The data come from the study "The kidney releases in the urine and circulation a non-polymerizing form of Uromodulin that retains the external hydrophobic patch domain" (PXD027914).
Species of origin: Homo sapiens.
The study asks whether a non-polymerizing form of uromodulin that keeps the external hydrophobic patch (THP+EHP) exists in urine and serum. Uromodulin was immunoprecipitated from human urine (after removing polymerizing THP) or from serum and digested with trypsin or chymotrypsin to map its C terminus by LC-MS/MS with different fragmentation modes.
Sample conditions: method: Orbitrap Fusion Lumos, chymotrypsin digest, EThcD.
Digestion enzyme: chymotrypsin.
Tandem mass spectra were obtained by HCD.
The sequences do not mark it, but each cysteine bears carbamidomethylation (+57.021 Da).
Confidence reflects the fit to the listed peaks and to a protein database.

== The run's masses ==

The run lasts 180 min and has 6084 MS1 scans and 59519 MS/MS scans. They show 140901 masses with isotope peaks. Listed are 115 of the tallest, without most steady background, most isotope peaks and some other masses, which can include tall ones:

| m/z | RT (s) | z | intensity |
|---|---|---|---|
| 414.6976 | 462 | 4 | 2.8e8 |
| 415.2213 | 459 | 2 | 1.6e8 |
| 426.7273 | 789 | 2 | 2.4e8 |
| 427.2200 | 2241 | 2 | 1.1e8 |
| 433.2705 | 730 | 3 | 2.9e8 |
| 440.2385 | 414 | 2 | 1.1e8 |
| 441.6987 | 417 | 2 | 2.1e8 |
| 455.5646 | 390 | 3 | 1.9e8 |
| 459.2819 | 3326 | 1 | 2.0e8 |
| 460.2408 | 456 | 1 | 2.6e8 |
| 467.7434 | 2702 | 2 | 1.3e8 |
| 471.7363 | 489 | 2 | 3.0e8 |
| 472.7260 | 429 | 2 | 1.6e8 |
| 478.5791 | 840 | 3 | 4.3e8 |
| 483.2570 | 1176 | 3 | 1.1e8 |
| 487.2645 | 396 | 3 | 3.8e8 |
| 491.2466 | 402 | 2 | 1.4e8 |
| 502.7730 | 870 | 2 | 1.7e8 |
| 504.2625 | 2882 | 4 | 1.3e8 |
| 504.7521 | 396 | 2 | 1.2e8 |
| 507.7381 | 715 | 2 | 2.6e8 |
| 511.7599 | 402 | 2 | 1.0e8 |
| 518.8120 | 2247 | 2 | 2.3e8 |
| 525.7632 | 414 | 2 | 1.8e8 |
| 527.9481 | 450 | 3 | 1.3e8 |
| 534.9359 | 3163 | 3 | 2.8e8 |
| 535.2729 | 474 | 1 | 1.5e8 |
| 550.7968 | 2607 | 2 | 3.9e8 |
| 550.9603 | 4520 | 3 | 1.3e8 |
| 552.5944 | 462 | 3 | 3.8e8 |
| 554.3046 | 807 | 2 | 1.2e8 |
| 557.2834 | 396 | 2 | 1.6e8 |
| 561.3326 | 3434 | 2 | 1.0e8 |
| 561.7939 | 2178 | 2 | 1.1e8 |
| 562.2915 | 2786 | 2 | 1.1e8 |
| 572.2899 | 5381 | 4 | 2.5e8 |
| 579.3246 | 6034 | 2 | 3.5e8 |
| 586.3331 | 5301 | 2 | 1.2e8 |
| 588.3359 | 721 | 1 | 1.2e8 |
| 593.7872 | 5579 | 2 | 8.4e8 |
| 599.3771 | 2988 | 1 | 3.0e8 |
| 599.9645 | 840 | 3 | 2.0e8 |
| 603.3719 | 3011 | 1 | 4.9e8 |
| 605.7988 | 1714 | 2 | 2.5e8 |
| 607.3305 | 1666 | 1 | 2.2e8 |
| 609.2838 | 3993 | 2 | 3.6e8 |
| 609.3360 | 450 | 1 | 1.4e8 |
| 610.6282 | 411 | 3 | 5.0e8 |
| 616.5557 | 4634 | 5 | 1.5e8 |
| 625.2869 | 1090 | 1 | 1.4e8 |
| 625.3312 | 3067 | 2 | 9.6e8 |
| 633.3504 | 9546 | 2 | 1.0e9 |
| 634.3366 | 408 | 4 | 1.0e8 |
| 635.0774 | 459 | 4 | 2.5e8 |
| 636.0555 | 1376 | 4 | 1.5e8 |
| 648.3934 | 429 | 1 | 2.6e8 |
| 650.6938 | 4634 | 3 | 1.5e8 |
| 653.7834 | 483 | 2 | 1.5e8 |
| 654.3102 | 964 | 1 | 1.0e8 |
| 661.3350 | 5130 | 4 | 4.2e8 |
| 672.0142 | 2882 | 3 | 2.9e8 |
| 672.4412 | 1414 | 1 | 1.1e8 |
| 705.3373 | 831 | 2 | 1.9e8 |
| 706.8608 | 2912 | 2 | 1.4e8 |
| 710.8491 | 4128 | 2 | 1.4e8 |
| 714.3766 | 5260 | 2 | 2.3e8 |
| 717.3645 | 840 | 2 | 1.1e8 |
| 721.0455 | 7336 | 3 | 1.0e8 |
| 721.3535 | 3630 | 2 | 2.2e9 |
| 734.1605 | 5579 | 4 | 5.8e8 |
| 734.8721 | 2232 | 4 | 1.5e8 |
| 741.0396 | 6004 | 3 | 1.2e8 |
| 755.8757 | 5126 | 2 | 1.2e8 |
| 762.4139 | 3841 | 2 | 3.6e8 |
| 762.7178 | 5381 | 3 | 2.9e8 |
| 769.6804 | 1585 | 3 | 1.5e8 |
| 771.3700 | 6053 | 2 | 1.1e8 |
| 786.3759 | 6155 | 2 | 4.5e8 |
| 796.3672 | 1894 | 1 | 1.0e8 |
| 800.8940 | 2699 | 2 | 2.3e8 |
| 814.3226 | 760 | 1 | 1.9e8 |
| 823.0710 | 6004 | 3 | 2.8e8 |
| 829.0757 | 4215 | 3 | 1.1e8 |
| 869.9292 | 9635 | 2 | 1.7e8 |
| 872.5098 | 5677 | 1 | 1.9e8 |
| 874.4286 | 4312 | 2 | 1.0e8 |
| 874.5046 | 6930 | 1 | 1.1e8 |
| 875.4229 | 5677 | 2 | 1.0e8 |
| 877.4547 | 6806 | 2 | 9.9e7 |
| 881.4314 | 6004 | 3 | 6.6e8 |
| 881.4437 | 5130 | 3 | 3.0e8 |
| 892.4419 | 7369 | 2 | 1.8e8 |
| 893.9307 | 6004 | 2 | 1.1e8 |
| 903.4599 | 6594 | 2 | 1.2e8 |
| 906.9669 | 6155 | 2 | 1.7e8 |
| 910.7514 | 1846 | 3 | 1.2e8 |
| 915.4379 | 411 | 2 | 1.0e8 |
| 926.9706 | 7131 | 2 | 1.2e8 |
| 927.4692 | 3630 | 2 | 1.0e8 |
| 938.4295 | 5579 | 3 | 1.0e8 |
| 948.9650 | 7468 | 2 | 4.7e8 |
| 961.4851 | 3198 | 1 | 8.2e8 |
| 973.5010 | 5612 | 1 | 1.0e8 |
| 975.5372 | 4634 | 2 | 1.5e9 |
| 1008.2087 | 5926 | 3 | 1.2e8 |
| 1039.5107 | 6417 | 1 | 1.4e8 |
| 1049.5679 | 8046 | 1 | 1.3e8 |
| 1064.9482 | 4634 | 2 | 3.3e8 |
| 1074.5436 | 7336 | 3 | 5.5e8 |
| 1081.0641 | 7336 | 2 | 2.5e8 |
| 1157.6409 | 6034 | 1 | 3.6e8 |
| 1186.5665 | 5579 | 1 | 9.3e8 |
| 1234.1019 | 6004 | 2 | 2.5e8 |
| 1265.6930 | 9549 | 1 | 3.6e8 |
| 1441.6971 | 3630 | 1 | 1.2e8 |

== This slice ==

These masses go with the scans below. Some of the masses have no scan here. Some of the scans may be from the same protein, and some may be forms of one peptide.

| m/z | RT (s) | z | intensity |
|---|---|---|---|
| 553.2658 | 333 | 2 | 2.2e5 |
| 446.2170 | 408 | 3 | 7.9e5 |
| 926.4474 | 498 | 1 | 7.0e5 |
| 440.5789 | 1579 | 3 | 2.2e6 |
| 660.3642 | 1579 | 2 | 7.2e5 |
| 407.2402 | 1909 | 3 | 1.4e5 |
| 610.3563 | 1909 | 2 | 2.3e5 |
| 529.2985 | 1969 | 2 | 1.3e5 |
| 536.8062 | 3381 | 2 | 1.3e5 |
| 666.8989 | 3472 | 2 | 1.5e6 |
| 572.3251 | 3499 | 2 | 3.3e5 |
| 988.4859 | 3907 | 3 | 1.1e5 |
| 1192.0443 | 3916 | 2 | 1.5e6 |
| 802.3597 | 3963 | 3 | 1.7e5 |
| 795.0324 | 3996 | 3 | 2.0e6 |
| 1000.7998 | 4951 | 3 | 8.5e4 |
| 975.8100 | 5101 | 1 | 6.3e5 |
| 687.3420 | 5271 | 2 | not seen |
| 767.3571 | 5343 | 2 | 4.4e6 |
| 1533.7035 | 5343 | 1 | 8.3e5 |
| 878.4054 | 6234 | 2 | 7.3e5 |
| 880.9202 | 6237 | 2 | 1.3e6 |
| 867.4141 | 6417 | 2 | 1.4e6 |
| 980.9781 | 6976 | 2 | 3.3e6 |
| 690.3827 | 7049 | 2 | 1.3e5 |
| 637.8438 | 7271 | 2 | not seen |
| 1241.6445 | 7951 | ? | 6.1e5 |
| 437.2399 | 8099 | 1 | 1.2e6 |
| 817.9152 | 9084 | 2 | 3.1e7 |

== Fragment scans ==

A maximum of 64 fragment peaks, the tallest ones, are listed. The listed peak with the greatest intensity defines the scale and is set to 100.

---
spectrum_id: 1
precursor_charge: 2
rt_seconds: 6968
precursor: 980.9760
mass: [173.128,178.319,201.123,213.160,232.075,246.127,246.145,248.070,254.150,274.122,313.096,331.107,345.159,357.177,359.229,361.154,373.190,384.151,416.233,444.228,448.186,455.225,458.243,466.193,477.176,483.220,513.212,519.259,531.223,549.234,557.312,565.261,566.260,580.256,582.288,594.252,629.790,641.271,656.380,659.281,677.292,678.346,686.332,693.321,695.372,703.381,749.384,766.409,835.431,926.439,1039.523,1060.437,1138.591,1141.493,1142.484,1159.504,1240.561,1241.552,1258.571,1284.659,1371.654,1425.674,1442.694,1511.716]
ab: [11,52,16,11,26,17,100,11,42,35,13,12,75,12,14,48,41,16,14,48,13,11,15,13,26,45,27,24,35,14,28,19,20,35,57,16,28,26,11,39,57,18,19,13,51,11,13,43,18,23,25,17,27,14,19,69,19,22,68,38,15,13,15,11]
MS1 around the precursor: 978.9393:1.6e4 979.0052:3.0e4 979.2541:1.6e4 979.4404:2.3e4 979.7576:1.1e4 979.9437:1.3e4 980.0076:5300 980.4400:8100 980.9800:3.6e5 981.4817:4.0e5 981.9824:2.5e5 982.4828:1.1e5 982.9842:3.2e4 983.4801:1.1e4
Ion assignments: a2 = 173.128, b2 = 201.123, y2 = 246.145, internal IAC = 345.159, y3 = 359.229, b3 = 361.154, internal CLV = 373.190, internal PDGN = 384.151, internal VIAC = 444.228, b4 = 448.186, internal IACL = 458.243, internal CSTQ = 477.176, internal PDGNV = 483.220, y4 = 519.259, b5-H2O = 531.223, b5 = 549.234, internal PDGNVV = 582.288, b6-H2O = 659.281, b6 = 677.292, y6 = 703.381, b10 = 1060.437, b11-H2O = 1141.493, b11-NH3 = 1142.484, b11 = 1159.504, b12-H2O = 1240.561, b12-NH3 = 1241.552, b12 = 1258.571, y12 = 1284.659, b13 = 1371.654, b14-NH3 = 1425.674, b14 = 1442.694
Top candidate: SLCSTQPDGNVVIACLVQ [99%]
Source protein: Immunoglobulin heavy constant alpha 1 (IGHA1, P01876)

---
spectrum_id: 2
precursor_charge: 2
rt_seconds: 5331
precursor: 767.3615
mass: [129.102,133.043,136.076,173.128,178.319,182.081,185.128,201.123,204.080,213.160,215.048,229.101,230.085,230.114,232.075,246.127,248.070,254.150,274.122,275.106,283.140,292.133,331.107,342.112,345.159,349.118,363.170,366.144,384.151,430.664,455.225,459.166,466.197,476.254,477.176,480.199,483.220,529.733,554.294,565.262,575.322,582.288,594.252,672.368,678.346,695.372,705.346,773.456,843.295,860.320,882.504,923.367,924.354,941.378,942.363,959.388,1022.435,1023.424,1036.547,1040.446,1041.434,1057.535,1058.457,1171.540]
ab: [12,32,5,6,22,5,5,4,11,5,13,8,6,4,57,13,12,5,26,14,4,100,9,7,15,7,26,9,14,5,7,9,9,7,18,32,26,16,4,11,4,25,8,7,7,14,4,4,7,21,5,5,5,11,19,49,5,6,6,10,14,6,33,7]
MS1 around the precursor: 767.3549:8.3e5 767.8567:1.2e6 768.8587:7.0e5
Ion assignments: a1 = 133.043, internal IA = 185.128, internal AC-CO = 204.080, internal VI = 213.160, internal TQ = 230.114, internal AC = 232.075, b2 = 248.070, y2-H2O = 274.122, y2 = 292.133, b3-H2O = 331.107, y3-H2O = 345.159, b3 = 349.118, y3 = 363.170, internal PDGN = 384.151, b4-H2O = 459.166, y4 = 476.254, b4 = 477.176, internal PDGNV = 483.220, y5 = 575.322, internal PDGNVV = 582.288, b8-NH3 = 843.295, b8 = 860.320, b9-H2O = 941.378, b9-NH3 = 942.363, b9 = 959.388, b10-H2O = 1040.446, b10-NH3 = 1041.434, y10 = 1057.535, b10 = 1058.457, b11 = 1171.540
Top candidate: CSTQPDGNVVIACL [90%]
Source protein: Immunoglobulin heavy constant alpha 1 (IGHA1, P01876)

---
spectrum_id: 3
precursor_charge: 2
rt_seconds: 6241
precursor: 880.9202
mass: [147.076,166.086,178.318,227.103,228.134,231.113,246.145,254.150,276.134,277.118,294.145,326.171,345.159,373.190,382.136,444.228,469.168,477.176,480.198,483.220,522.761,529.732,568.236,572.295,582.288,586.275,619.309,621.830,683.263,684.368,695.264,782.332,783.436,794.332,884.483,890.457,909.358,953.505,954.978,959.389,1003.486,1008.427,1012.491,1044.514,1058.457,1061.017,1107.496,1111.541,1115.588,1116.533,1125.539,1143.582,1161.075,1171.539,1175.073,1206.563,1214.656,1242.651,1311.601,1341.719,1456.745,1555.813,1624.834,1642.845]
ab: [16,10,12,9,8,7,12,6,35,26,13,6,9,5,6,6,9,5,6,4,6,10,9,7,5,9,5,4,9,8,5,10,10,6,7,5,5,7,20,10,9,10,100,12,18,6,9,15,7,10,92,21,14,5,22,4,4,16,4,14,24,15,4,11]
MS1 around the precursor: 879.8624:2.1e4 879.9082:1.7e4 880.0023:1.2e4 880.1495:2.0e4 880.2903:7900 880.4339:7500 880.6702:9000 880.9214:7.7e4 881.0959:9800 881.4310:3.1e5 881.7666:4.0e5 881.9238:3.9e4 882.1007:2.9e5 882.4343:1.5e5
Against scan 1, the neutral mass is about 200.11 Da lighter. Recurring here: that scan's y2. Moved by the same mass: scan 1's b6 to 477.176 (b4 here), b11 to 959.389 (b9 here), b12 to 1058.457 (b10 here), b13 to 1171.539 (b11 here).
Ion assignments: y1 = 147.076, y2-H2O = 228.134, y2 = 246.145, b4 = 477.176, y8-NH3 = 884.483, b9 = 959.389, b10 = 1058.457, b11 = 1171.539
Top candidate: CSTQPDGNVVIACLVQ [90%]
Source protein: Immunoglobulin heavy constant alpha 1 (IGHA1, P01876)

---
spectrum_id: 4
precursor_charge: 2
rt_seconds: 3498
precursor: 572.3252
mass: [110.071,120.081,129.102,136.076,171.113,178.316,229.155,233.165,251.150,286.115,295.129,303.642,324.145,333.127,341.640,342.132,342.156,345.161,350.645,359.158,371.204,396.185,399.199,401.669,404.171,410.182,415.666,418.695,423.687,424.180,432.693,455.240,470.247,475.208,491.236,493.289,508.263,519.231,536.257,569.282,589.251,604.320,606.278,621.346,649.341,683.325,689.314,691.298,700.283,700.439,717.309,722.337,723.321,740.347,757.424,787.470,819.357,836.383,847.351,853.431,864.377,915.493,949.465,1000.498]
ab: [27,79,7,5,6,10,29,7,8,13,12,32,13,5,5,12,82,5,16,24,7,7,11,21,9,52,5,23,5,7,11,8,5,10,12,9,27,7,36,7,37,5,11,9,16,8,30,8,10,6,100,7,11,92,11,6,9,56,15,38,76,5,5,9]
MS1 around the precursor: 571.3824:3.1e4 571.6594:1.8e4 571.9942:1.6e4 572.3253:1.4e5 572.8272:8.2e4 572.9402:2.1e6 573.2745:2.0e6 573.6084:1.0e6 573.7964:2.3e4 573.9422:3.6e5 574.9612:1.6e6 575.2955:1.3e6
Ion assignments: imm(F) = 120.081, y2 = 229.155, y9²⁺ = 493.289, y6 = 700.439, y7 = 787.470, b9 = 915.493
Top candidate: ASPTSPKVFPL [90%]
Source protein: Immunoglobulin heavy constant alpha 1 (IGHA1, P01876) (or a close relative)

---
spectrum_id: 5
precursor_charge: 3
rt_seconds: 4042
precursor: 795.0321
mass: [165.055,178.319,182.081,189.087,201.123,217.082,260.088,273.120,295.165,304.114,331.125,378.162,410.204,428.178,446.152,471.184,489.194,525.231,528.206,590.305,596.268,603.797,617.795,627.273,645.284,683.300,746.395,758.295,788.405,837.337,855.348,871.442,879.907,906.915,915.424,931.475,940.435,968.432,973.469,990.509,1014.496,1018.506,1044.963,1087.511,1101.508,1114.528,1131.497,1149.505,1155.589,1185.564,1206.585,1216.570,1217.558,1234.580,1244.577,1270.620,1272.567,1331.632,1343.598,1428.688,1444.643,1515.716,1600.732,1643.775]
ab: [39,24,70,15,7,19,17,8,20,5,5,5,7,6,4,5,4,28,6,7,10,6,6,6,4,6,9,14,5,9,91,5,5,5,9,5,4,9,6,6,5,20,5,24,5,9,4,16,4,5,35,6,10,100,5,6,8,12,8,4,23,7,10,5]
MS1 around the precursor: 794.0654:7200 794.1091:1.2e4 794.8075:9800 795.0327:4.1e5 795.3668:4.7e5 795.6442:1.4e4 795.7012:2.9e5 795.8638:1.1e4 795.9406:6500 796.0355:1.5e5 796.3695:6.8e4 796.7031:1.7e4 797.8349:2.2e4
Ion assignments: y1 = 182.081, a2 = 189.087, internal VT = 201.123, b2 = 217.082, internal SGD = 260.088, internal SGQ = 273.120, y2 = 295.165, b3 = 304.114, internal SQD = 331.125, internal PPSQ = 410.204, internal PSQD = 428.178, b5-H2O = 471.184, b5 = 489.194, internal PPSQD = 525.231, b6-H2O = 528.206, internal PPSQDA = 596.268, b12²⁺ = 617.795, b7-H2O = 627.273, b7 = 645.284, b17²⁺ = 879.907, b18-NH3²⁺ = 906.915, b18²⁺ = 915.424, b10 = 973.469, b21²⁺ = 1044.963, b11 = 1087.511, b22²⁺ = 1101.508, y11-H2O = 1131.497, y11 = 1149.505, a12 = 1206.585, b12-H2O = 1216.570, b12-NH3 = 1217.558, b12 = 1234.580, b13 = 1331.632, b14 = 1428.688, b15 = 1515.716, b16 = 1643.775
Top candidate: SESGQGVTARNFPPSQDASGDLY [99%]
Source protein: Immunoglobulin heavy constant alpha 1 (IGHA1, P01876)

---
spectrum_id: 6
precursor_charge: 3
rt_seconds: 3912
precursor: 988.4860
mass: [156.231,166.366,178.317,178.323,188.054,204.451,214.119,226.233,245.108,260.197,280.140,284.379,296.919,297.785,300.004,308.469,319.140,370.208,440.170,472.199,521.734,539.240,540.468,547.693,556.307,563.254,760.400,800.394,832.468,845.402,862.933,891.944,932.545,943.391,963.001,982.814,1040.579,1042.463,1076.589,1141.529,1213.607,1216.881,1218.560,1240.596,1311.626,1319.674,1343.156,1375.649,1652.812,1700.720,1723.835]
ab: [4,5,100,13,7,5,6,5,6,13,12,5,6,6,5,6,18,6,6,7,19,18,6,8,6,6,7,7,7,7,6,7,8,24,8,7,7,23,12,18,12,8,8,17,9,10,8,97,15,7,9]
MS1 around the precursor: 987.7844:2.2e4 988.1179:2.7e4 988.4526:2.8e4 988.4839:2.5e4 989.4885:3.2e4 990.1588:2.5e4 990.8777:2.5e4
Ion assignments: y4 = 539.240, y7 = 943.391, precursor-NH3³⁺ = 982.814, y8 = 1042.463, b12-H2O = 1319.674
Top candidate: EN[+0.9840]PPLKITENEATQNIKVEFQDELY [20%]; or ENPPLKITENEATQN[+0.9840]IKVEFQDELY [15%]; or ENPPLKITEN[+0.9840]EATQNIKVEFQDELY [15%]
Source protein: Protein TOPAZ1 (TOPAZ1, Q8N9V7), if the peptide is right

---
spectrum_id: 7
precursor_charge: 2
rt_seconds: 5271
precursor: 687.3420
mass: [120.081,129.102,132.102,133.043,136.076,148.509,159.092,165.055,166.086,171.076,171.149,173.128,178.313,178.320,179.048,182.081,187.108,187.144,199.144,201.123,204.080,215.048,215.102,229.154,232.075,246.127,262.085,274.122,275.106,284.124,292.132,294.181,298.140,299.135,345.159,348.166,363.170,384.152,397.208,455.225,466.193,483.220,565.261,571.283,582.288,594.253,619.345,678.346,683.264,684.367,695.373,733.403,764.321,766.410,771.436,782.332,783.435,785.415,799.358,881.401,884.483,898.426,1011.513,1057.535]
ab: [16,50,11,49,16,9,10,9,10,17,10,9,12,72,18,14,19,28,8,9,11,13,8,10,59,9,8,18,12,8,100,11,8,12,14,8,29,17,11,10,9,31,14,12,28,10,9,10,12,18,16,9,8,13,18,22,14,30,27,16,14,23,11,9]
Relative to scan 2, the neutral mass is about 160.04 Da lighter. The peaks in common include scan 2's y2, y3 and y10. Moved by the same mass: that scan's b9 to 799.358 (b8 here), b10 to 898.426 (b9 here), b11 to 1011.513 (b10 here).
Ion assignments: y1 = 132.102, imm(C(cam)) = 133.043, b2-H2O = 171.076, y2-H2O = 274.122, y2 = 292.132, b3-H2O = 299.135, y3-H2O = 345.159, y3 = 363.170, internal PDGN = 384.152, internal PDGNV = 483.220, internal PDGNVV = 582.288, b7-NH3 = 683.264, b8-NH3 = 782.332, b8 = 799.358, b9-NH3 = 881.401, b9 = 898.426, b10 = 1011.513, y10 = 1057.535
Top candidate: STQPDGNVVIACL [99%]
Source protein: Immunoglobulin heavy constant alpha 1 (IGHA1, P01876)

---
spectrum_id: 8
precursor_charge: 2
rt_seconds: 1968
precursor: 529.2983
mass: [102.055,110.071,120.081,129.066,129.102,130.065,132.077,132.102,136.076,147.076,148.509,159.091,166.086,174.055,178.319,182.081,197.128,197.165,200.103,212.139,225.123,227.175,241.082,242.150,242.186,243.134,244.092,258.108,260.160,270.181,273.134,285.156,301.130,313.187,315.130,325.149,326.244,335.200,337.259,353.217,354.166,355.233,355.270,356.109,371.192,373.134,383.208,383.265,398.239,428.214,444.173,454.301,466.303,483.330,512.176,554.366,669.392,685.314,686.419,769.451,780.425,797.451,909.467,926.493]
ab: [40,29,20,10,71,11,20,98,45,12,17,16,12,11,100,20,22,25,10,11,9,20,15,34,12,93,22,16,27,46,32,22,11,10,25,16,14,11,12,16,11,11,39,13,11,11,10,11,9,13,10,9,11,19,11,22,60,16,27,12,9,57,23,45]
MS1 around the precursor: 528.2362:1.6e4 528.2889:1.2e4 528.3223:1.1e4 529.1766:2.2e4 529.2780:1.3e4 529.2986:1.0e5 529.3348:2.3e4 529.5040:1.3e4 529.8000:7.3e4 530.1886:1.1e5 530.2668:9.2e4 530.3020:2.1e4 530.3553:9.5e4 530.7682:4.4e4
Ion assignments: imm(E) = 102.055, y1 = 132.102, b2 = 242.186, y2-H2O = 243.134, internal LQA = 313.187, internal QAD = 315.130, b6²⁺ = 335.200, b3-H2O = 337.259, internal ILQ = 355.233, b3 = 355.270, y3-H2O = 371.192, internal DQE = 373.134, internal LQAD = 428.214, internal ADQE = 444.173, b4-NH3 = 466.303, b4 = 483.330, b5 = 554.366, b6 = 669.392, y6-H2O = 685.314, a7 = 769.451, b7-NH3 = 780.425, b7 = 797.451, b8-NH3 = 909.467, b8 = 926.493
Top candidate: KILQADQEL [99%]
Source protein: Apolipoprotein L1 (APOL1, O14791)

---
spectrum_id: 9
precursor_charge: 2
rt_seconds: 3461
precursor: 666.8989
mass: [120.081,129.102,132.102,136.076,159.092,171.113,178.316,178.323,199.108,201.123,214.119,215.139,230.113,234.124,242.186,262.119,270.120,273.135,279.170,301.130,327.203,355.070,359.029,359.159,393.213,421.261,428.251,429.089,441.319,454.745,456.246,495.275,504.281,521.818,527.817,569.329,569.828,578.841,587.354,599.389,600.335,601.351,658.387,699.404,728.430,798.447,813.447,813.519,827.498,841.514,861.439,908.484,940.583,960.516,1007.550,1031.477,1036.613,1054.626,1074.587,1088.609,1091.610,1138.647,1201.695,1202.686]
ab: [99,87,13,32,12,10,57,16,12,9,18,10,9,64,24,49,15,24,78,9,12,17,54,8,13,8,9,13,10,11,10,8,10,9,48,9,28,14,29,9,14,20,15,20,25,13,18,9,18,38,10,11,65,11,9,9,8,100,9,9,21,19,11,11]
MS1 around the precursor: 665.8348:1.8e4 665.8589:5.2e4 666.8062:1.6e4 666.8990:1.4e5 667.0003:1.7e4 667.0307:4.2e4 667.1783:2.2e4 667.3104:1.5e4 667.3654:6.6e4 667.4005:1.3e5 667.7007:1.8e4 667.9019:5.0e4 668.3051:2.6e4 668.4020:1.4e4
Ion assignments: imm(F) = 120.081, y1 = 132.102, internal VN = 214.119, internal AGT = 230.113, internal NF-CO = 234.124, b2 = 242.186, internal NF = 262.119, y2 = 279.170, internal LVN = 327.203, internal AGTE = 359.159, y3 = 393.213, b8²⁺ = 421.261, b4 = 441.319, internal ELVN = 456.246, b10²⁺ = 527.817, b6 = 599.389, b11²⁺ = 601.351, precursor-NH3²⁺ = 658.387, b7 = 728.430, a8 = 813.519, b8 = 841.514, b9 = 940.583, b10-H2O = 1036.613, b10 = 1054.626, y10-NH3 = 1074.587, y10 = 1091.610, b11 = 1201.695, y11-NH3 = 1202.686
Top candidate: IKKAGTELVNFL [99%]
Source protein: Apolipoprotein A-II (APOA2, P02652)

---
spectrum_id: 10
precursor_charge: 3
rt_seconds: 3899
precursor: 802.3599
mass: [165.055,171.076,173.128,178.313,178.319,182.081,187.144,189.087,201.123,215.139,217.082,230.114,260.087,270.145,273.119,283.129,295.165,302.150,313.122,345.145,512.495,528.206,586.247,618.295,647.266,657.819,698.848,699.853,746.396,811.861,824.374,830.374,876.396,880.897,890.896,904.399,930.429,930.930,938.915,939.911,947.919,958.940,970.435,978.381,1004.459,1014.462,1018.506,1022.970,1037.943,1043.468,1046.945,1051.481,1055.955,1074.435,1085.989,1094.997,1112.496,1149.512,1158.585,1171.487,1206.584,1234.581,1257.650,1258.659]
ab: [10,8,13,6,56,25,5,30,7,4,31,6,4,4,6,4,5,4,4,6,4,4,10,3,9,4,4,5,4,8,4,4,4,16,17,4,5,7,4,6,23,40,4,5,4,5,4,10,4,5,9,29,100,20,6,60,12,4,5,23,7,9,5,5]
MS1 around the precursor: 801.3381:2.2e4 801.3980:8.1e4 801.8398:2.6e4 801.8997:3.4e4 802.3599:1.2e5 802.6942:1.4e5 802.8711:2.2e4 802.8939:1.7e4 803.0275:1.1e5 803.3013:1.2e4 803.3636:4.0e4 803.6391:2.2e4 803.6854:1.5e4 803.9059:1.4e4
Relative to scan 5, this peptide measures about 21.98 Da heavier. Recurring here: that scan's b2, b12, y1 and y2. Moved by the same mass, divided by the ion's charge: scan 5's b21²⁺ to 1055.955, b22²⁺ to 1112.496, y11 to 1171.487.
Ion assignments: internal VT-CO = 173.128, y1 = 182.081, a2 = 189.087, internal VT = 201.123, b2 = 217.082, internal SGQ = 273.119, y2 = 295.165, b6-H2O = 528.206, internal PSQDAS = 586.247, y6 = 647.266, y15²⁺ = 830.374, y16²⁺ = 880.897, y17²⁺ = 930.429, y17²⁺ 13C = 930.930, b19²⁺ = 958.940, y19-NH3²⁺ = 1014.462, y19²⁺ = 1022.970, b21-H2O²⁺ = 1046.945, y20²⁺ = 1051.481, b21²⁺ = 1055.955, y10 = 1074.435, y21-H2O²⁺ = 1085.989, y21²⁺ = 1094.997, b22²⁺ = 1112.496, y11 = 1171.487, a12 = 1206.584, b12 = 1234.581
Top candidate: SESGQGVTARNFPPSQDASGDLY, carrying a sodium ion in place of a proton (+21.982 Da) at an undetermined site [90%]
Source protein: Immunoglobulin heavy constant alpha 1 (IGHA1, P01876)

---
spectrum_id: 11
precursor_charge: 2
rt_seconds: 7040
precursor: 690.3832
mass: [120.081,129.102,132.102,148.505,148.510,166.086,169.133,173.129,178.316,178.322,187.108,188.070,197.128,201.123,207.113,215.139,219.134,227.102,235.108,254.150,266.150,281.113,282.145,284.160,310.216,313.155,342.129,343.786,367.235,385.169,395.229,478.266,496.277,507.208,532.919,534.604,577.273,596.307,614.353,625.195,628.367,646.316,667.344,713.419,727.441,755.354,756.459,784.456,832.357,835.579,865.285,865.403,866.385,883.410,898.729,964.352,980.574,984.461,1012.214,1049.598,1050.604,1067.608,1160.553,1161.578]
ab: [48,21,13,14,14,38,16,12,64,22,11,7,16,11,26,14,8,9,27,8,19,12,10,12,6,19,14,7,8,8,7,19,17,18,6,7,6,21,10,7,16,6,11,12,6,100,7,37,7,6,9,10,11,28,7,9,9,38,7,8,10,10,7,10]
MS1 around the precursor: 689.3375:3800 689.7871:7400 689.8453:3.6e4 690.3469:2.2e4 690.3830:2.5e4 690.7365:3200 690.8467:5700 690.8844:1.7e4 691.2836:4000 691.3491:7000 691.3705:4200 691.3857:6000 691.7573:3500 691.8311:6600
Ion assignments: imm(F) = 120.081, a2 = 129.102, y1 = 166.086, internal PVS-H2O = 266.150, internal PVS = 284.160, y2 = 313.155, internal VAPV = 367.235, y5 = 596.307, b6 = 614.353, y6 = 667.344, b7 = 713.419, a8 = 756.459, b8 = 784.456, b10 = 980.574, b11-H2O = 1049.598, b11-H2O 13C = 1050.604, b11 = 1067.608
Top candidate: GVKLTDVAPVSFF [99%]
Source protein: Apolipoprotein L1 (APOL1, O14791)

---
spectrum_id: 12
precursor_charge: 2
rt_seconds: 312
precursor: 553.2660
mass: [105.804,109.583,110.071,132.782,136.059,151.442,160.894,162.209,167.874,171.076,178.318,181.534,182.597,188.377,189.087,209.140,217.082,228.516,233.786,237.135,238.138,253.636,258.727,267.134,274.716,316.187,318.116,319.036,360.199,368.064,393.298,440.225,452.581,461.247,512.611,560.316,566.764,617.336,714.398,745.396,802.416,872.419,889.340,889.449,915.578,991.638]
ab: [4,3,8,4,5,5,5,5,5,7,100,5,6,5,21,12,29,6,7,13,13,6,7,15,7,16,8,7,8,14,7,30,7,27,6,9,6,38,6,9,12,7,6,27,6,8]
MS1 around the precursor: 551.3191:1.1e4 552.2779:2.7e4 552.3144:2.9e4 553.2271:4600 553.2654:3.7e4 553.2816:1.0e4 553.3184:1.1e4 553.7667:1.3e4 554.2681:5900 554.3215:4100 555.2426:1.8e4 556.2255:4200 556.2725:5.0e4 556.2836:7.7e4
Ion assignments: a2 = 189.087, b2 = 217.082, y3 = 360.199, y4 = 461.247, y5 = 560.316, y6 = 617.336, y7 = 745.396, y8 = 802.416, y9-NH3 = 872.419, y9 = 889.449
Top candidate: SESGQGVTARN [99%]
Source protein: Immunoglobulin heavy constant alpha 1 (IGHA1, P01876)

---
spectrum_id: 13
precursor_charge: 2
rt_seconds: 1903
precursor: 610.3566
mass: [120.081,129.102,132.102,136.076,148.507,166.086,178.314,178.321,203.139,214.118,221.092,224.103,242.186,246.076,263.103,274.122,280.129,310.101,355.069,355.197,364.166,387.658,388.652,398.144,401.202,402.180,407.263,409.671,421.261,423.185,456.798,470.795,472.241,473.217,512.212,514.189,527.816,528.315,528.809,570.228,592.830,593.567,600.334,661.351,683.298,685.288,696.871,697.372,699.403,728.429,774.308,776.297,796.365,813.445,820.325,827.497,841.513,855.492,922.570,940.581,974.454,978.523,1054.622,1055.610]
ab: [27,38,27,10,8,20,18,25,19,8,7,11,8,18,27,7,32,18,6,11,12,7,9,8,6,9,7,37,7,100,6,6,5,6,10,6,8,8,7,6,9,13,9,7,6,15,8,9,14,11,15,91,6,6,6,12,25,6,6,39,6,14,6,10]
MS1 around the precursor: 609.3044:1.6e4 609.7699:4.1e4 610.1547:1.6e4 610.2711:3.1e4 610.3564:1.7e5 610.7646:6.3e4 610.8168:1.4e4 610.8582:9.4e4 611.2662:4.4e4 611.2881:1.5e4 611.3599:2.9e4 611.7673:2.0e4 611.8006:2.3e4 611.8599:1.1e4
Relative to scan 9, this peptide measures about 113.08 Da lighter. The peaks in common include that scan's b2, b7, b8, b8²⁺, b9, b10 and b10²⁺. Moved by the same mass: scan 9's y2 to 166.086 (y1 here), y3 to 280.129 (y2 here), y10 to 978.523 (y9 here).
Ion assignments: imm(F) = 120.081, y1 = 166.086, b2 = 242.186, y2-NH3 = 263.103, y2 = 280.129, internal GTEL = 401.202, b8²⁺ = 421.261, b9²⁺ = 470.795, b10²⁺ = 527.816, b10²⁺ 13C = 528.315, b7 = 728.429, b8 = 841.513, b9-H2O = 922.570, b9 = 940.581, y9 = 978.523, b10 = 1054.622
Top candidate: IKKAGTELVNF [99%]
Source protein: Apolipoprotein A-II (APOA2, P02652)

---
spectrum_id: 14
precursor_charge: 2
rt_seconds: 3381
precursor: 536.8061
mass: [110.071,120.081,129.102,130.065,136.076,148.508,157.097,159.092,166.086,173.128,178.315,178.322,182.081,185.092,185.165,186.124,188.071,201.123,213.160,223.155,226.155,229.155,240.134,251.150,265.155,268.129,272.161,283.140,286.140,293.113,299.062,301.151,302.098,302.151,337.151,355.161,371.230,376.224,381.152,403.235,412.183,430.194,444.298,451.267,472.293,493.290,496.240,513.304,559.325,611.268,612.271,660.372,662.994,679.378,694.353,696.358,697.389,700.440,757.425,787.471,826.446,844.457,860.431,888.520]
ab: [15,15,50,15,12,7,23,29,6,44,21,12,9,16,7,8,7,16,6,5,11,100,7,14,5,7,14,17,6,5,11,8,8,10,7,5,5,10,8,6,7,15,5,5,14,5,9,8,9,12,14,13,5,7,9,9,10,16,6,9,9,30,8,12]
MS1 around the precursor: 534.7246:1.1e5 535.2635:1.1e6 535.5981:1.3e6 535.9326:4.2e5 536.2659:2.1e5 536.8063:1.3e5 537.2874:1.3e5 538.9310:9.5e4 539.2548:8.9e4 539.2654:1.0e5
Against scan 4, the neutral mass is about 71.04 Da lighter. Recurring here: that scan's y2, y6, y7 and y9²⁺. Moved by the same mass: scan 4's b9 to 844.457 (b8 here).
Ion assignments: imm(F) = 120.081, a2 = 157.097, b2 = 185.092, y2 = 229.155, b3-H2O = 268.129, b3 = 286.140, b4-H2O = 355.161, y3 = 376.224, internal PKVF = 472.293, y9²⁺ = 493.290, b7-H2O = 679.378, b7 = 697.389, y6 = 700.440, y7 = 787.471, b8-H2O = 826.446, b8 = 844.457, y8 = 888.520
Top candidate: SPTSPKVFPL [99%]
Source protein: Immunoglobulin heavy constant alpha 1 (IGHA1, P01876) (or a close relative)

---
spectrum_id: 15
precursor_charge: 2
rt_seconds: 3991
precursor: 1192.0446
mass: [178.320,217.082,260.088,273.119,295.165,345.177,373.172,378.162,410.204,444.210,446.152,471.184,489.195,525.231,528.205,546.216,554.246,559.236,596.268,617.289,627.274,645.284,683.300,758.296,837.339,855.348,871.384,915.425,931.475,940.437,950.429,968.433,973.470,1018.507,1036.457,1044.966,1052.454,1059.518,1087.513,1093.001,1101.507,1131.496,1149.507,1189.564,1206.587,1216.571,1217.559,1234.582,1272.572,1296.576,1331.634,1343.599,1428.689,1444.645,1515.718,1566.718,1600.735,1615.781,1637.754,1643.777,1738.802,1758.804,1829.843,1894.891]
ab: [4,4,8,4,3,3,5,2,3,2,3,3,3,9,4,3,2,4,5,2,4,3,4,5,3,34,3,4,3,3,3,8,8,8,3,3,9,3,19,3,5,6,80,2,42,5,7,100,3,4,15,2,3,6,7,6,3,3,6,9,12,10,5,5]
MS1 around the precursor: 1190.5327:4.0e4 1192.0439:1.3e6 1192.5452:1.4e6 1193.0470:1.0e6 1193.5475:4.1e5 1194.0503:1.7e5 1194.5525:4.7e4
Same neutral mass as scan 5, in a different charge state. Recurring here: scan 5's b14, b15, b16, b18²⁺, b21²⁺, b22²⁺, y2 and y11.
Ion assignments: b2 = 217.082, internal SGD = 260.088, internal SGQ = 273.119, y2 = 295.165, internal SGDL = 373.172, internal PPSQ = 410.204, b5-H2O = 471.184, b5 = 489.195, internal PPSQD = 525.231, b6-H2O = 528.205, b6 = 546.216, y5 = 554.246, internal PPSQDA = 596.268, a7 = 617.289, b7-H2O = 627.274, b7 = 645.284, b18²⁺ = 915.425, b19-NH3²⁺ = 950.429, b10 = 973.470, b21-NH3²⁺ = 1036.457, b21²⁺ = 1044.966, y10 = 1052.454, a11 = 1059.518, b11 = 1087.513, b22-NH3²⁺ = 1093.001, b22²⁺ = 1101.507, y11-H2O = 1131.496, y11 = 1149.507, a12 = 1206.587, b12-H2O = 1216.571, b12-NH3 = 1217.559, b12 = 1234.582, y12 = 1296.576, b13 = 1331.634, b14 = 1428.689, b15 = 1515.718, y14 = 1566.718, a16 = 1615.781, y15 = 1637.754, b16 = 1643.777, y16 = 1738.802, b17 = 1758.804, b18 = 1829.843, y18 = 1894.891
Top candidate: SESGQGVTARNFPPSQDASGDLY [99%]
Source protein: Immunoglobulin heavy constant alpha 1 (IGHA1, P01876)

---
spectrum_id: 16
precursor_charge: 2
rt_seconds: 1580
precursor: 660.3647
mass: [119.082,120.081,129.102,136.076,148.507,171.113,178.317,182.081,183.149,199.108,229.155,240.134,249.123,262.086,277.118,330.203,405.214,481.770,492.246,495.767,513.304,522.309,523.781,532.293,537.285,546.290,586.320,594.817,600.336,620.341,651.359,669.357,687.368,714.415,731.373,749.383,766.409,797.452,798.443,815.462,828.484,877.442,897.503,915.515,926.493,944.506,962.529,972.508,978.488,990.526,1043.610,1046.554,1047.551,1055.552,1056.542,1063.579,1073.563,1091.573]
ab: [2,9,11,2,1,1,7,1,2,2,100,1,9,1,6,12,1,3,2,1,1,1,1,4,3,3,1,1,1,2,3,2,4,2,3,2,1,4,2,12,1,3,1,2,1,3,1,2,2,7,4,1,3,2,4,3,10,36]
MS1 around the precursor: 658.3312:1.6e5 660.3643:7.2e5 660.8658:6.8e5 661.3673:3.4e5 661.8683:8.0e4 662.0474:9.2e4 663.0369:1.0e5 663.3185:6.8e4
Ion assignments: imm(F) = 120.081, internal TP-CO = 171.113, internal TP = 199.108, y2 = 229.155, a2 = 249.123, b2 = 277.118, y3 = 330.203, b3 = 405.214, b4 = 492.246, b8²⁺ = 495.767, y9-H2O²⁺ = 513.304, y9²⁺ = 522.309, b9-H2O²⁺ = 537.285, b9²⁺ = 546.290, b10²⁺ = 594.817, b5 = 620.341, precursor-H2O²⁺ = 651.359, b6-H2O = 731.373, b6 = 749.383, y7 = 828.484, b7 = 877.442, y8-H2O = 897.503, y8 = 915.515, a8 = 962.529, b8-H2O = 972.508, b8 = 990.526, y9 = 1043.610, a9 = 1063.579, b9-H2O = 1073.563, b9 = 1091.573
Top candidate: FEKSKEQLTPL [99%]
Source protein: Apolipoprotein A-II (APOA2, P02652)

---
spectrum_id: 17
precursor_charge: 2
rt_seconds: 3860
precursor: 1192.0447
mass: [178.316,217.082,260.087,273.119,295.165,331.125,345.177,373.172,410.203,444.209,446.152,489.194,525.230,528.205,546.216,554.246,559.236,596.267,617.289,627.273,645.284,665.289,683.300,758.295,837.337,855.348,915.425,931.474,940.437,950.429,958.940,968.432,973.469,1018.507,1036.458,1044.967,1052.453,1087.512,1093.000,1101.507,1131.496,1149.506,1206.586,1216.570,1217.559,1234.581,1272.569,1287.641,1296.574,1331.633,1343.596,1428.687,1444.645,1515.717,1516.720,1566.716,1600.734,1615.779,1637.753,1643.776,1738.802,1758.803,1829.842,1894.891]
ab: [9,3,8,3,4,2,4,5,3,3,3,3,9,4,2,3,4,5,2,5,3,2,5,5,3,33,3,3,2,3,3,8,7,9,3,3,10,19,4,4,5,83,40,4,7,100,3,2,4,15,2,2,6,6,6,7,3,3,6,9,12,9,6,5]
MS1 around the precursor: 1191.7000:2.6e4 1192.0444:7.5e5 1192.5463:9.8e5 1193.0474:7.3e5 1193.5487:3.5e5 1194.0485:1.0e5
The same precursor as scan 15, but 2 min earlier. Shared peaks include scan 15's y5, y10, y11, y12, y14, y15, y16 and y18.
Ion assignments: b2 = 217.082, internal SGD = 260.087, internal SGQ = 273.119, y2 = 295.165, internal SQD = 331.125, internal SGDL = 373.172, internal PPSQ = 410.203, b5 = 489.194, internal PPSQD = 525.230, b6-H2O = 528.205, b6 = 546.216, y5 = 554.246, internal PPSQDA = 596.267, a7 = 617.289, b7-H2O = 627.273, b7 = 645.284, b18²⁺ = 915.425, b19-NH3²⁺ = 950.429, b19²⁺ = 958.940, b10 = 973.469, b21-NH3²⁺ = 1036.458, b21²⁺ = 1044.967, y10 = 1052.453, b11 = 1087.512, b22-NH3²⁺ = 1093.000, b22²⁺ = 1101.507, y11-H2O = 1131.496, y11 = 1149.506, a12 = 1206.586, b12-H2O = 1216.570, b12-NH3 = 1217.559, b12 = 1234.581, y12 = 1296.574, b13 = 1331.633, b14 = 1428.687, b15 = 1515.717, b15 13C = 1516.720, y14 = 1566.716, a16 = 1615.779, y15 = 1637.753, b16 = 1643.776, y16 = 1738.802, b17 = 1758.803, b18 = 1829.842, y18 = 1894.891
Top candidate: SESGQGVTARNFPPSQDASGDLY [99%]
Source protein: Immunoglobulin heavy constant alpha 1 (IGHA1, P01876)

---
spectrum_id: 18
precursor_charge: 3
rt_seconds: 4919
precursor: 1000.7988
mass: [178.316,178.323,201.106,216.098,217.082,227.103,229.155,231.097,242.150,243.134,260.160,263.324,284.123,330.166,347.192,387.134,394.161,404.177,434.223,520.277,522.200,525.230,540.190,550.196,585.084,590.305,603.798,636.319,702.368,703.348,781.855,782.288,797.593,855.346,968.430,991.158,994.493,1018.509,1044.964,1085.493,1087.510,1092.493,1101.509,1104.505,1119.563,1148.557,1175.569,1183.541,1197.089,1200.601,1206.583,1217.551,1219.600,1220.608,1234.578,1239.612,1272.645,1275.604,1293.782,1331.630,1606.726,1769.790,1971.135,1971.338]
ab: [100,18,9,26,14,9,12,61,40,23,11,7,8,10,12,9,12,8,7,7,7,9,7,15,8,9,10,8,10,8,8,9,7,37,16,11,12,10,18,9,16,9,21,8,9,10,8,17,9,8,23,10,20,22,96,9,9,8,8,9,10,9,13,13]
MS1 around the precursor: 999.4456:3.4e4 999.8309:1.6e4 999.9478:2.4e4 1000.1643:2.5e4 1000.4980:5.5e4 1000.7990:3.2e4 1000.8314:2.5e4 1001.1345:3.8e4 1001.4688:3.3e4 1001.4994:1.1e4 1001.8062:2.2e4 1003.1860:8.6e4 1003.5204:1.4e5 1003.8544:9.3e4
Relative to scan 17, this peptide measures about 617.30 Da heavier. The peaks in common include scan 17's b2, b11, b12, b13, b21²⁺ and b22²⁺.
Ion assignments: internal ASG = 216.098, b2 = 217.082, y2-H2O = 242.150, y2-NH3 = 243.134, y2 = 260.160, y3-NH3 = 330.166, y3 = 347.192, internal TSSQ = 404.177, y4 = 434.223, internal PPSQD = 525.230, y6 = 636.319, b21²⁺ = 1044.964, b11 = 1087.510, b22²⁺ = 1101.509, a12 = 1206.583, b12-NH3 = 1217.551, b12 = 1234.578, b13 = 1331.630
Top candidate: SESGQGVTARNFPPSQDASGDLYTTSSQL [90%]
Source protein: Immunoglobulin heavy constant alpha 1 (IGHA1, P01876)

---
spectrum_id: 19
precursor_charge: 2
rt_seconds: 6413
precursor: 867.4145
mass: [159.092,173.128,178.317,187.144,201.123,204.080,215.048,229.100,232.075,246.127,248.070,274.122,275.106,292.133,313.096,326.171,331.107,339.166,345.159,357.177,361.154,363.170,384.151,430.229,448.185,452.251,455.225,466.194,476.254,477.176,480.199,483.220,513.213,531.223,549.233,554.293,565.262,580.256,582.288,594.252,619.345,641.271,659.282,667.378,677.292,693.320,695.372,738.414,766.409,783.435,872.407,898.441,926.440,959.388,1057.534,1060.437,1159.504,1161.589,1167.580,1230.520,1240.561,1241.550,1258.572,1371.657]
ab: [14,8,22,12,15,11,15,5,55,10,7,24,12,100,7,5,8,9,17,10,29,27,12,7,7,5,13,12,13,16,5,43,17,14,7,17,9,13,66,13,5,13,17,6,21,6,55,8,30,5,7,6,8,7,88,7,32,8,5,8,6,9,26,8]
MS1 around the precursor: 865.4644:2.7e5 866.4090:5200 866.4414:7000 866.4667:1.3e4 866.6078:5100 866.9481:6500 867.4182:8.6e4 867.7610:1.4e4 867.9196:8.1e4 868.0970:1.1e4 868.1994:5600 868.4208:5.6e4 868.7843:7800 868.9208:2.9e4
Relative to scan 2, this peptide measures about 200.11 Da heavier. Shared peaks include that scan's y2, y3, y4 and y10. Shifted by that mass: that scan's b2 to 448.185 (b4 here), b3 to 549.233 (b5 here), b4 to 677.292 (b6 here), b8 to 1060.437 (b10 here), b9 to 1159.504 (b11 here).
Ion assignments: a2 = 173.128, b2 = 201.123, y2-H2O = 274.122, y2 = 292.133, y3-H2O = 345.159, b3 = 361.154, y3 = 363.170, internal PDGN = 384.151, b4 = 448.185, y4 = 476.254, internal CSTQ = 477.176, internal PDGNV = 483.220, b5-H2O = 531.223, b5 = 549.233, internal PDGNVV = 582.288, b6-H2O = 659.282, b6 = 677.292, y10 = 1057.534, b10 = 1060.437, b11 = 1159.504, y11-H2O = 1167.580, b12-H2O = 1240.561, b12-NH3 = 1241.550, b12 = 1258.572, b13 = 1371.657
Top candidate: SLCSTQPDGNVVIACL [99%]
Source protein: Immunoglobulin heavy constant alpha 1 (IGHA1, P01876)

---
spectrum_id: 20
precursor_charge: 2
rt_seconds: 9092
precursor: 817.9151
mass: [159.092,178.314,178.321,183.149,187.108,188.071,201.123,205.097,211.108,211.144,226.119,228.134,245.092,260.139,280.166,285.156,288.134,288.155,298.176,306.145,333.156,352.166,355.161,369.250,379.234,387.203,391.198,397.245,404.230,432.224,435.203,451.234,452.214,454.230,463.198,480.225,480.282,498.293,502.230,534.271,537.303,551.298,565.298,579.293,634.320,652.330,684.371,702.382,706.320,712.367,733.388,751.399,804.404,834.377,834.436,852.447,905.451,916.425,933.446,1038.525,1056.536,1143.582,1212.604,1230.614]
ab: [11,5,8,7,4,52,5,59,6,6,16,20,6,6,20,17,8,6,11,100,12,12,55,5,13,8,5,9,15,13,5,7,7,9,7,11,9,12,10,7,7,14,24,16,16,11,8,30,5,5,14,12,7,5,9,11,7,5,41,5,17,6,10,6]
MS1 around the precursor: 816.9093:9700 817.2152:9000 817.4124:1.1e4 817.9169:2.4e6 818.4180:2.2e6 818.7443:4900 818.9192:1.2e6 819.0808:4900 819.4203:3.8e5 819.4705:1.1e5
Ion assignments: imm(W) = 159.092, internal PL-CO = 183.149, internal SV = 187.108, internal LS = 201.123, y1 = 205.097, b2-NH3 = 211.108, internal PL = 211.144, internal PQ = 226.119, b2 = 228.134, internal PLS-H2O = 280.166, b3 = 285.156, y2-H2O = 288.134, internal SVT = 288.155, internal PLS = 298.176, y2 = 306.145, internal QGF = 333.156, internal GFF = 352.166, internal PQE = 355.161, y3-H2O = 387.203, internal PLSV = 397.245, a4 = 404.230, b4 = 432.224, internal PQEP = 452.214, internal QGFF = 480.225, internal PLSVT = 498.293, internal FPQE = 502.230, a5 = 551.298, internal PQEPL = 565.298, b5 = 579.293, internal PQEPLS = 652.330, y6-H2O = 684.371, y6 = 702.382, b7 = 804.404, a8 = 905.451, b8-NH3 = 916.425, b8 = 933.446, y9-H2O = 1038.525, y9 = 1056.536, b10 = 1143.582, b11-H2O = 1212.604, b11 = 1230.614
Top candidate: VQGFFPQEPLSVTW [99%]
Source protein: Immunoglobulin heavy constant alpha 1 (IGHA1, P01876) (or a close relative)

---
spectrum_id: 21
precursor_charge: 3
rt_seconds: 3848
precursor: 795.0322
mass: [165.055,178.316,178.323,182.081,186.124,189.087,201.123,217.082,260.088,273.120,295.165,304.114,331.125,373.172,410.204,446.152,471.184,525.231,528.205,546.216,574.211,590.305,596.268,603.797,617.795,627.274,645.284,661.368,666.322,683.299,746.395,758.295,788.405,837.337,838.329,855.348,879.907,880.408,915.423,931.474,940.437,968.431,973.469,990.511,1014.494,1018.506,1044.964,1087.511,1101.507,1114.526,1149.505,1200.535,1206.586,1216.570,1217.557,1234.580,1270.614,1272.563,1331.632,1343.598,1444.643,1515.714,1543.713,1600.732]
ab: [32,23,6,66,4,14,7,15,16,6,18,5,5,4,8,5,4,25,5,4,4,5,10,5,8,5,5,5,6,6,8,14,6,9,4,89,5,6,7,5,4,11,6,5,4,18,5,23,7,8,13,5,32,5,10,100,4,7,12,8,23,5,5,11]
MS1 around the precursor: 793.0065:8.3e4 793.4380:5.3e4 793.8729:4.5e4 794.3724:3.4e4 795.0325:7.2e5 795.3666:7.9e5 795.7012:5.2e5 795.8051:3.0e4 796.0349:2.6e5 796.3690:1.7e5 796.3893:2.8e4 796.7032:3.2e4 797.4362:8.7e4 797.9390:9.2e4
The same neutral mass as scan 17, at another charge and at about the same time. Shared peaks include that scan's b12, b13, b15, b18²⁺, b21²⁺, b22²⁺, y2 and y11.
Ion assignments: y1 = 182.081, a2 = 189.087, internal VT = 201.123, b2 = 217.082, internal SGD = 260.088, internal SGQ = 273.120, y2 = 295.165, b3 = 304.114, internal SQD = 331.125, internal SGDL = 373.172, internal PPSQ = 410.204, b5-H2O = 471.184, internal PPSQD = 525.231, b6-H2O = 528.205, b6 = 546.216, internal PPSQDA = 596.268, b12²⁺ = 617.795, b7-H2O = 627.274, b7 = 645.284, b13²⁺ = 666.322, b17²⁺ = 879.907, b17²⁺ 13C = 880.408, b18²⁺ = 915.423, b10 = 973.469, b21²⁺ = 1044.964, b11 = 1087.511, b22²⁺ = 1101.507, y11 = 1149.505, a12 = 1206.586, b12-H2O = 1216.570, b12-NH3 = 1217.557, b12 = 1234.580, b13 = 1331.632, b15 = 1515.714
Top candidate: SESGQGVTARNFPPSQDASGDLY [99%]
Source protein: Immunoglobulin heavy constant alpha 1 (IGHA1, P01876)

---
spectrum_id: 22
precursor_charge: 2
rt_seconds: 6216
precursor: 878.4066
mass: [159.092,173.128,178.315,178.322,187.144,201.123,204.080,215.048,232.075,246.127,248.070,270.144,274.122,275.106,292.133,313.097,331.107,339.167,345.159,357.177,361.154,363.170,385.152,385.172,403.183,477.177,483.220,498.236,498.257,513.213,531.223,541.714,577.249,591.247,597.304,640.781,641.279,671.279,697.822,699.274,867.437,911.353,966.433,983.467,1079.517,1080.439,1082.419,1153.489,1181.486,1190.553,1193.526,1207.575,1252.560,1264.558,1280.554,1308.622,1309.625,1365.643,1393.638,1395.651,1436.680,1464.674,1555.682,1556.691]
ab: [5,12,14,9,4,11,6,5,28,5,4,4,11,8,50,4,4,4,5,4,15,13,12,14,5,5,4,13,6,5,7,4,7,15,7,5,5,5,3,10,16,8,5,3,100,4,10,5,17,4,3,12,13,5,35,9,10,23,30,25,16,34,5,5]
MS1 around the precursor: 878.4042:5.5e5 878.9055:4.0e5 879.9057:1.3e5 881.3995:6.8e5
Relative to scan 19, the neutral mass is about 21.98 Da heavier. Recurring here: that scan's b2, b3, y2 and y3. Moved by the same mass: scan 19's b10 to 1082.419, b11 to 1181.486, b12 to 1280.554, b13 to 1393.638, y10 to 1079.517.
Ion assignments: a2 = 173.128, b2 = 201.123, internal AC-CO = 204.080, internal AC = 232.075, internal CS = 248.070, y2-H2O = 274.122, y2 = 292.133, y3-H2O = 345.159, b3 = 361.154, y3 = 363.170, internal CSTQ = 477.177, b5-H2O = 531.223, b8 = 911.353, y10 = 1079.517, b10 = 1082.419, a11 = 1153.489, b11 = 1181.486, y11-NH3 = 1190.553, y11 = 1207.575, a12 = 1252.560, b12 = 1280.554, y12 = 1308.622, y12 13C = 1309.625, a13 = 1365.643, b13 = 1393.638, y13 = 1395.651, a14 = 1436.680, b14 = 1464.674, y14 = 1555.682, y14 13C = 1556.691
Top candidate: SLCSTQPDGNVVIACL and a sodium ion in place of a proton (+21.982 Da), position not fixed by the fragments [90%]
Source protein: Immunoglobulin heavy constant alpha 1 (IGHA1, P01876)

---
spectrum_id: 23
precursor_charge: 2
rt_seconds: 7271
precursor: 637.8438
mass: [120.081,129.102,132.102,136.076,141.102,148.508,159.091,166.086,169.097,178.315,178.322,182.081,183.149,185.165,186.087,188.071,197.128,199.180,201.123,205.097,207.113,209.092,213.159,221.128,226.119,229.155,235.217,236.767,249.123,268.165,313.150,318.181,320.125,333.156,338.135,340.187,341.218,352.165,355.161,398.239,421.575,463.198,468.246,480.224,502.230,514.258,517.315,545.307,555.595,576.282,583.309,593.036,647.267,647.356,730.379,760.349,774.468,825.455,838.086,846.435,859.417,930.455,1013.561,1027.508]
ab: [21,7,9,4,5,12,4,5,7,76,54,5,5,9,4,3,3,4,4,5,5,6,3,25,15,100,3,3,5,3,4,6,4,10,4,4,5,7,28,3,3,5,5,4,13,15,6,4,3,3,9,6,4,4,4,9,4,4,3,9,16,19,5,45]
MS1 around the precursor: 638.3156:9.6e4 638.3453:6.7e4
Ion assignments: imm(F) = 120.081, y1 = 132.102, a2 = 185.165, b2 = 213.159, y2 = 229.155, internal QGF = 333.156, y3-H2O = 340.187, b3 = 341.218, internal GFF = 352.165, internal PQE = 355.161, b4 = 398.239, y4-H2O = 468.246, internal QGFF = 480.224, internal FPQE = 502.230, a5 = 517.315, b5 = 545.307, y5 = 583.309, y6 = 730.379
Top candidate: LVQGFFPQEPL [99%]
Source protein: Immunoglobulin heavy constant alpha 1 (IGHA1, P01876) (or a close relative)

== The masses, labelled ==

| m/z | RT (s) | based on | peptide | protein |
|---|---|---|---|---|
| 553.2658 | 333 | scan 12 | SESGQGVTARN | IGHA1 |
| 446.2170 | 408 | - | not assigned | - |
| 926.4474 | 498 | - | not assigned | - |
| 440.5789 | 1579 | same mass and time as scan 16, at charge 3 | FEKSKEQLTPL | APOA2 |
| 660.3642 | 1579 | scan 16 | FEKSKEQLTPL | APOA2 |
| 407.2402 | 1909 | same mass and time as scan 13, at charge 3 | IKKAGTELVNF | APOA2 |
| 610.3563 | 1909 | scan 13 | IKKAGTELVNF | APOA2 |
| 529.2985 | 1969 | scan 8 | KILQADQEL | APOL1 |
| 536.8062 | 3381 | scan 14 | SPTSPKVFPL | IGHA1 (or a close relative) |
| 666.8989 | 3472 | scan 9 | IKKAGTELVNFL | APOA2 |
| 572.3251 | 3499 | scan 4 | ASPTSPKVFPL | IGHA1 (or a close relative) |
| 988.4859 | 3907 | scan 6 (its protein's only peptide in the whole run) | EN[+0.9840]PPLKITENEATQNIKVEFQDELY (only a guess) | TOPAZ1, if the peptide is right (rests on one peptide) |
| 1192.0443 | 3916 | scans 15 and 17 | SESGQGVTARNFPPSQDASGDLY | IGHA1 |
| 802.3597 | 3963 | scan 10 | SESGQGVTARNFPPSQDASGDLY and a sodium ion in place of a proton (+21.982 Da), position not fixed by the fragments | IGHA1 |
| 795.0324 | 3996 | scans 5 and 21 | SESGQGVTARNFPPSQDASGDLY | IGHA1 |
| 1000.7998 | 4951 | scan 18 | SESGQGVTARNFPPSQDASGDLYTTSSQL | IGHA1 |
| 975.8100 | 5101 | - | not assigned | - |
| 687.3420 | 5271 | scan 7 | STQPDGNVVIACL | IGHA1 |
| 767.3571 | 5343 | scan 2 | CSTQPDGNVVIACL | IGHA1 |
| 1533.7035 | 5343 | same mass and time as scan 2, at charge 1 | CSTQPDGNVVIACL | IGHA1 |
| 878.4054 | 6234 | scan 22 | SLCSTQPDGNVVIACL with a sodium ion in place of a proton (+21.982 Da) (unlocalised) | IGHA1 |
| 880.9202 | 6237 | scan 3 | CSTQPDGNVVIACLVQ | IGHA1 |
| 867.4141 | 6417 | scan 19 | SLCSTQPDGNVVIACL | IGHA1 |
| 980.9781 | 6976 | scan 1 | SLCSTQPDGNVVIACLVQ | IGHA1 |
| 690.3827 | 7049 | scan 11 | GVKLTDVAPVSFF | APOL1 |
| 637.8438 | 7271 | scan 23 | LVQGFFPQEPL | IGHA1 (or a close relative) |
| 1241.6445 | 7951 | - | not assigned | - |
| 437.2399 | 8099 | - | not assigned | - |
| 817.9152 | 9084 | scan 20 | VQGFFPQEPLSVTW | IGHA1 (or a close relative) |

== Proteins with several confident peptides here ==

- Scans 1, 2, 3, 4, 5, 7, 10, 12, 14, 15, 17, 18, 19, 20, 21, 22 and 23: 12 peptides of Immunoglobulin heavy constant alpha 1 (IGHA1, P01876). These scans cover residues 1-70 of its 398 residues. 4 of the peptides could also come from a close relative.
- Scans 8 and 11: 2 peptides of Apolipoprotein L1 (APOL1, O14791). These scans cover residues 332-344 and 390-398 of its 398 residues.
- Scans 9, 13 and 16: 3 peptides of Apolipoprotein A-II (APOA2, P02652). These scans cover residues 65-87 of its 100 residues.